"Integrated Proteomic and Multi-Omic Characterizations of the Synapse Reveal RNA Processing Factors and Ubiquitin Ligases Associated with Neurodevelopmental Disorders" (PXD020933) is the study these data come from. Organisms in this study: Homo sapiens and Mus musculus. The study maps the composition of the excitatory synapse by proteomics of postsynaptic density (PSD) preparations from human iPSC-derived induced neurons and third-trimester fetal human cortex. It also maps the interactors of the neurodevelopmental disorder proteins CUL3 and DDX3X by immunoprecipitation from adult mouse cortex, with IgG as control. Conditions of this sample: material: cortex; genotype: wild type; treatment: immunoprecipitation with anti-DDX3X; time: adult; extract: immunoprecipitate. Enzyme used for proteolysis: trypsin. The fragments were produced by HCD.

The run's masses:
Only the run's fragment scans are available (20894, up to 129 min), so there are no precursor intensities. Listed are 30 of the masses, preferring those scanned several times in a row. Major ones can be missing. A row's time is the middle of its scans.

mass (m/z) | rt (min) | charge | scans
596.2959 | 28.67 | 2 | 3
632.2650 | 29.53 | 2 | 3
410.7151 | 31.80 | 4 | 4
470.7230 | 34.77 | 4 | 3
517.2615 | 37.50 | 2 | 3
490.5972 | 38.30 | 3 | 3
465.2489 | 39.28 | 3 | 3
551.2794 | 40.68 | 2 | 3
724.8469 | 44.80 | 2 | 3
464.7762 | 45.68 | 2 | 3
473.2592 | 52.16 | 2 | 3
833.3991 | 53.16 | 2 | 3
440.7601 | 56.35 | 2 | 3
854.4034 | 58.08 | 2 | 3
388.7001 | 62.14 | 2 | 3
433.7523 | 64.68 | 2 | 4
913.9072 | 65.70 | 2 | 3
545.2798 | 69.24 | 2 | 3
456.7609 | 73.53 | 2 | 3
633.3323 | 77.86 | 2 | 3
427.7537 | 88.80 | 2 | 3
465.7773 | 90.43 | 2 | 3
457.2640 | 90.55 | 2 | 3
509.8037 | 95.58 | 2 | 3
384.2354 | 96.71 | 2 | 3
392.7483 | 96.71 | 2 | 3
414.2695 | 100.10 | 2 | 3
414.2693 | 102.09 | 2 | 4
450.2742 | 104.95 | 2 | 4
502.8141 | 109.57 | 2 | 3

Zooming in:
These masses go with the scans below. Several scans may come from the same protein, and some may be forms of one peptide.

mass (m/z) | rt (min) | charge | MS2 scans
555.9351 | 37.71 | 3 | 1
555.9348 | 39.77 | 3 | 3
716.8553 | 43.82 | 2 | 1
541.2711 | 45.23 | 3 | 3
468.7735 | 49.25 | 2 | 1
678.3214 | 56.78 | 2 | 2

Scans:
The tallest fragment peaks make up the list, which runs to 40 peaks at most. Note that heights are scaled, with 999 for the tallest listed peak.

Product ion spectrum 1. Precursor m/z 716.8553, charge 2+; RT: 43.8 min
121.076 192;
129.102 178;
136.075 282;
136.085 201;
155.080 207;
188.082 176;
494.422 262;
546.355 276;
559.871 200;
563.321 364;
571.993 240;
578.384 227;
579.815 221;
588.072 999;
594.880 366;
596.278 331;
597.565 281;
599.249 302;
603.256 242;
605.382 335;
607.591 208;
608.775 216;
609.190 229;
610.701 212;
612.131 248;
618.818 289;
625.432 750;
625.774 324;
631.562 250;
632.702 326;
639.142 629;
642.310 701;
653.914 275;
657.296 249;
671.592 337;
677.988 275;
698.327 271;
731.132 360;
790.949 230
Candidate: unknown

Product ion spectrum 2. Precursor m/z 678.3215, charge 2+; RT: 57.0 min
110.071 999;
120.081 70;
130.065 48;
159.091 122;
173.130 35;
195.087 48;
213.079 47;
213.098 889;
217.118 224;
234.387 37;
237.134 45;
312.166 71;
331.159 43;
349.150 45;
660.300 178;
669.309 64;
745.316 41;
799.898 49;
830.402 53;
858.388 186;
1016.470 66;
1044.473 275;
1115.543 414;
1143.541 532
Candidate: unassigned

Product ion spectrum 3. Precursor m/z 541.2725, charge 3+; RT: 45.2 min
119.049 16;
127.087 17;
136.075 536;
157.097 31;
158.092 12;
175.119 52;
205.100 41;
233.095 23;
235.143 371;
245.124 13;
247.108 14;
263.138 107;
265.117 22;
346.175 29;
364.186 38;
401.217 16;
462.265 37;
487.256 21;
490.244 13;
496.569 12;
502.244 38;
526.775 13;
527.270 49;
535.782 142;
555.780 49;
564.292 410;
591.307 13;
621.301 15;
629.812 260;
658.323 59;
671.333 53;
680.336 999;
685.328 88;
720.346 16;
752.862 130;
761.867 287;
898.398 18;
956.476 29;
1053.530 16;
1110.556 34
Candidate: VYTMGPPREELSSR [0.99]
Annotation:
119.049 16 (?);
127.087 17 (?);
136.075 536 (imm. Y);
157.097 31 (?);
158.092 12 (y1-NH3+);
175.119 52 (y1+);
205.100 41 (internal TM-CO);
233.095 23 (internal TM);
235.143 371 (a2+);
245.124 13 (?);
247.108 14 (internal YT-H2O);
263.138 107 (b2+);
265.117 22 (internal YT);
346.175 29 (b3-H2O+);
364.186 38 (b3+);
401.217 16 (?);
462.265 37 (y4+);
487.256 21 (y8++);
490.244 13 (?);
496.569 12 (?);
502.244 38 (?);
526.775 13 (y9-H2O++);
527.270 49 (y9-NH3++);
535.782 142 (y9++);
555.780 49 (y10-NH3++);
564.292 410 (y10++);
591.307 13 (y5+);
621.301 15 (y11-NH3++);
629.812 260 (y11++);
658.323 59 (?);
671.333 53 (y12-H2O++);
680.336 999 (y12++);
685.328 88 (?);
720.346 16 (y6+);
752.862 130 (y13-H2O++);
761.867 287 (y13++);
898.398 18 (?);
956.476 29 (y8-NH3+);
1053.530 16 (y9-NH3+);
1110.556 34 (y10-NH3+)

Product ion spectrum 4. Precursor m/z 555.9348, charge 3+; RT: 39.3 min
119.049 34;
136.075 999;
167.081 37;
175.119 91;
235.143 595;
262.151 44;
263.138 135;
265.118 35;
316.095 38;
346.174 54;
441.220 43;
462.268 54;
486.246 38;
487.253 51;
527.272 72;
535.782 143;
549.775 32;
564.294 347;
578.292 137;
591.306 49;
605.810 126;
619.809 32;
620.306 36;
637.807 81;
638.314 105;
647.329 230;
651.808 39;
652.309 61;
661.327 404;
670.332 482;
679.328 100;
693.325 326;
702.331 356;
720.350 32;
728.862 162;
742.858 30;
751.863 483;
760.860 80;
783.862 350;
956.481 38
Relative to scan 3, this peptide measures about 43.99 Da heavier. Recurring here: that scan's b2+, y1+, y4+, y5+, y6+, y8++, y9++ and y10++. Shifted by that mass, divided by the ion's charge: that scan's y12++ to 702.331, y13++ to 783.862.
Candidate: VYT[Formyl]M[Oxidation]GPPREELSSR [0.75]; something else [0.25]
Annotation:
119.049 34 (?);
136.075 999 (imm. Y);
167.081 37 (?);
175.119 91 (y1+);
235.143 595 (a2+);
262.151 44 (y2+);
263.138 135 (b2+);
265.118 35 (?);
316.095 38 (?);
346.174 54 (?);
441.220 43 (?);
462.268 54 (y4+);
486.246 38 (?);
487.253 51 (y8++);
527.272 72 (y9-NH3++);
535.782 143 (y9++);
549.775 32 (?);
564.294 347 (y10++);
578.292 137 (?);
591.306 49 (y5+);
605.810 126 (y11-CH4SO++);
619.809 32 (?);
620.306 36 (?);
637.807 81 (y11++);
638.314 105 (y11++ isotope);
647.329 230 (?);
651.808 39 (?);
652.309 61 (?);
661.327 404 (?);
670.332 482 (y12-CH4SO++);
679.328 100 (?);
693.325 326 (y12-H2O++);
702.331 356 (y12++);
720.350 32 (y6+);
728.862 162 (?);
742.858 30 (?);
751.863 483 (y13-CH4SO++);
760.860 80 (?);
783.862 350 (y13++);
956.481 38 (y8-NH3+)

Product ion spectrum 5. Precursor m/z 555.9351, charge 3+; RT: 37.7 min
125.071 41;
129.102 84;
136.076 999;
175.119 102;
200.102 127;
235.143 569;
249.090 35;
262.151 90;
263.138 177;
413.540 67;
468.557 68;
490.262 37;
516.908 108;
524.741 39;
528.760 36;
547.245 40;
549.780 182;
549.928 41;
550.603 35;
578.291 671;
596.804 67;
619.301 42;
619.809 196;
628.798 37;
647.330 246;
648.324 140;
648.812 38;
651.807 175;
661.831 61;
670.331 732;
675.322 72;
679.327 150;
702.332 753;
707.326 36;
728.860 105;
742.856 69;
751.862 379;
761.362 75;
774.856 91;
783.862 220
Compared with scan 3, this peptide measures about 43.99 Da heavier. The peaks in common include scan 3's b2+ and y1+. Shifted by that mass, divided by the ion's charge: scan 3's y11++ to 651.807, y12++ to 702.332, y13++ to 783.862.
Candidate: VYTM[Oxidation]GPPREELS[Formyl]SR [0.80]; VYTM[Oxidation]GPPREELSS[Formyl]R [0.10]
The peaks do not settle the modification site.
Annotation (first sequence):
125.071 41 (?);
129.102 84 (?);
136.076 999 (imm. Y);
175.119 102 (y1+);
200.102 127 (?);
235.143 569 (a2+);
249.090 35 (internal TM[Oxidation]);
262.151 90 (y2+);
263.138 177 (b2+);
413.540 67 (?);
468.557 68 (y12+++);
490.262 37 (y4+);
516.908 108 (?);
524.741 39 (?);
528.760 36 (?);
547.245 40 (?);
549.780 182 (y9++);
549.928 41 (prec-H2O+++);
550.603 35 (?);
578.291 671 (y10++);
596.804 67 (?);
619.301 42 (y5+);
619.809 196 (y11-CH4SO++);
628.798 37 (?);
647.330 246 (?);
648.324 140 (?);
648.812 38 (?);
651.807 175 (y11++);
661.831 61 (?);
670.331 732 (y12-CH4SO++);
675.322 72 (?);
679.327 150 (?);
702.332 753 (y12++);
707.326 36 (?);
728.860 105 (?);
742.856 69 (?);
751.862 379 (y13-CH4SO++);
761.362 75 (?);
774.856 91 (y13-H2O++);
783.862 220 (y13++)

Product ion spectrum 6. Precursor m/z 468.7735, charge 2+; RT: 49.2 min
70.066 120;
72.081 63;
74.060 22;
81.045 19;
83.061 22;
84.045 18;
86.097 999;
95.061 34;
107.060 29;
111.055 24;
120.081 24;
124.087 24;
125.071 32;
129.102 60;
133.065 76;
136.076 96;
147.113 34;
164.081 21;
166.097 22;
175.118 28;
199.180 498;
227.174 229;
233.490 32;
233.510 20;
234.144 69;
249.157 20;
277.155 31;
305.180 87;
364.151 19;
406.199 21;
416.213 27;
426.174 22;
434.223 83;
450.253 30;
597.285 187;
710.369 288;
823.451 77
Candidate: LIYIAQ[Deamidated]SK [0.95]
Annotation:
70.066 120 (?);
72.081 63 (?);
74.060 22 (?);
81.045 19 (?);
83.061 22 (?);
84.045 18 (?);
86.097 999 (imm. L/I);
95.061 34 (?);
107.060 29 (?);
111.055 24 (?);
120.081 24 (?);
124.087 24 (?);
125.071 32 (?);
129.102 60 (y1-H2O+);
133.065 76 (?);
136.076 96 (imm. Y);
147.113 34 (y1+);
164.081 21 (?);
166.097 22 (?);
175.118 28 (?);
199.180 498 (a2+);
227.174 229 (b2+);
233.490 32 (?);
233.510 20 (?);
234.144 69 (y2+);
249.157 20 (internal IY-CO);
277.155 31 (internal IY);
305.180 87 (?);
364.151 19 (?);
406.199 21 (?);
416.213 27 (y4-H2O+);
426.174 22 (?);
434.223 83 (y4+);
450.253 30 (?);
597.285 187 (?);
710.369 288 (y6+);
823.451 77 (y7+)

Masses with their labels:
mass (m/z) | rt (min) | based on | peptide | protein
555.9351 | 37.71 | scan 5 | VYTM[Oxidation]GPPREELS[Formyl]SR (site uncertain) | -
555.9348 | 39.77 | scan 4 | VYT[Formyl]M[Oxidation]GPPREELSSR (uncertain) | -
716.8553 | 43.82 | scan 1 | no label | -
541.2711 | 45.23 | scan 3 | VYTMGPPREELSSR | -
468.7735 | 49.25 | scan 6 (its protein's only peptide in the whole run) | LIYIAQ[Deamidated]SK | Trpm8 (rests on one peptide)
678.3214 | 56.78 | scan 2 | no label | -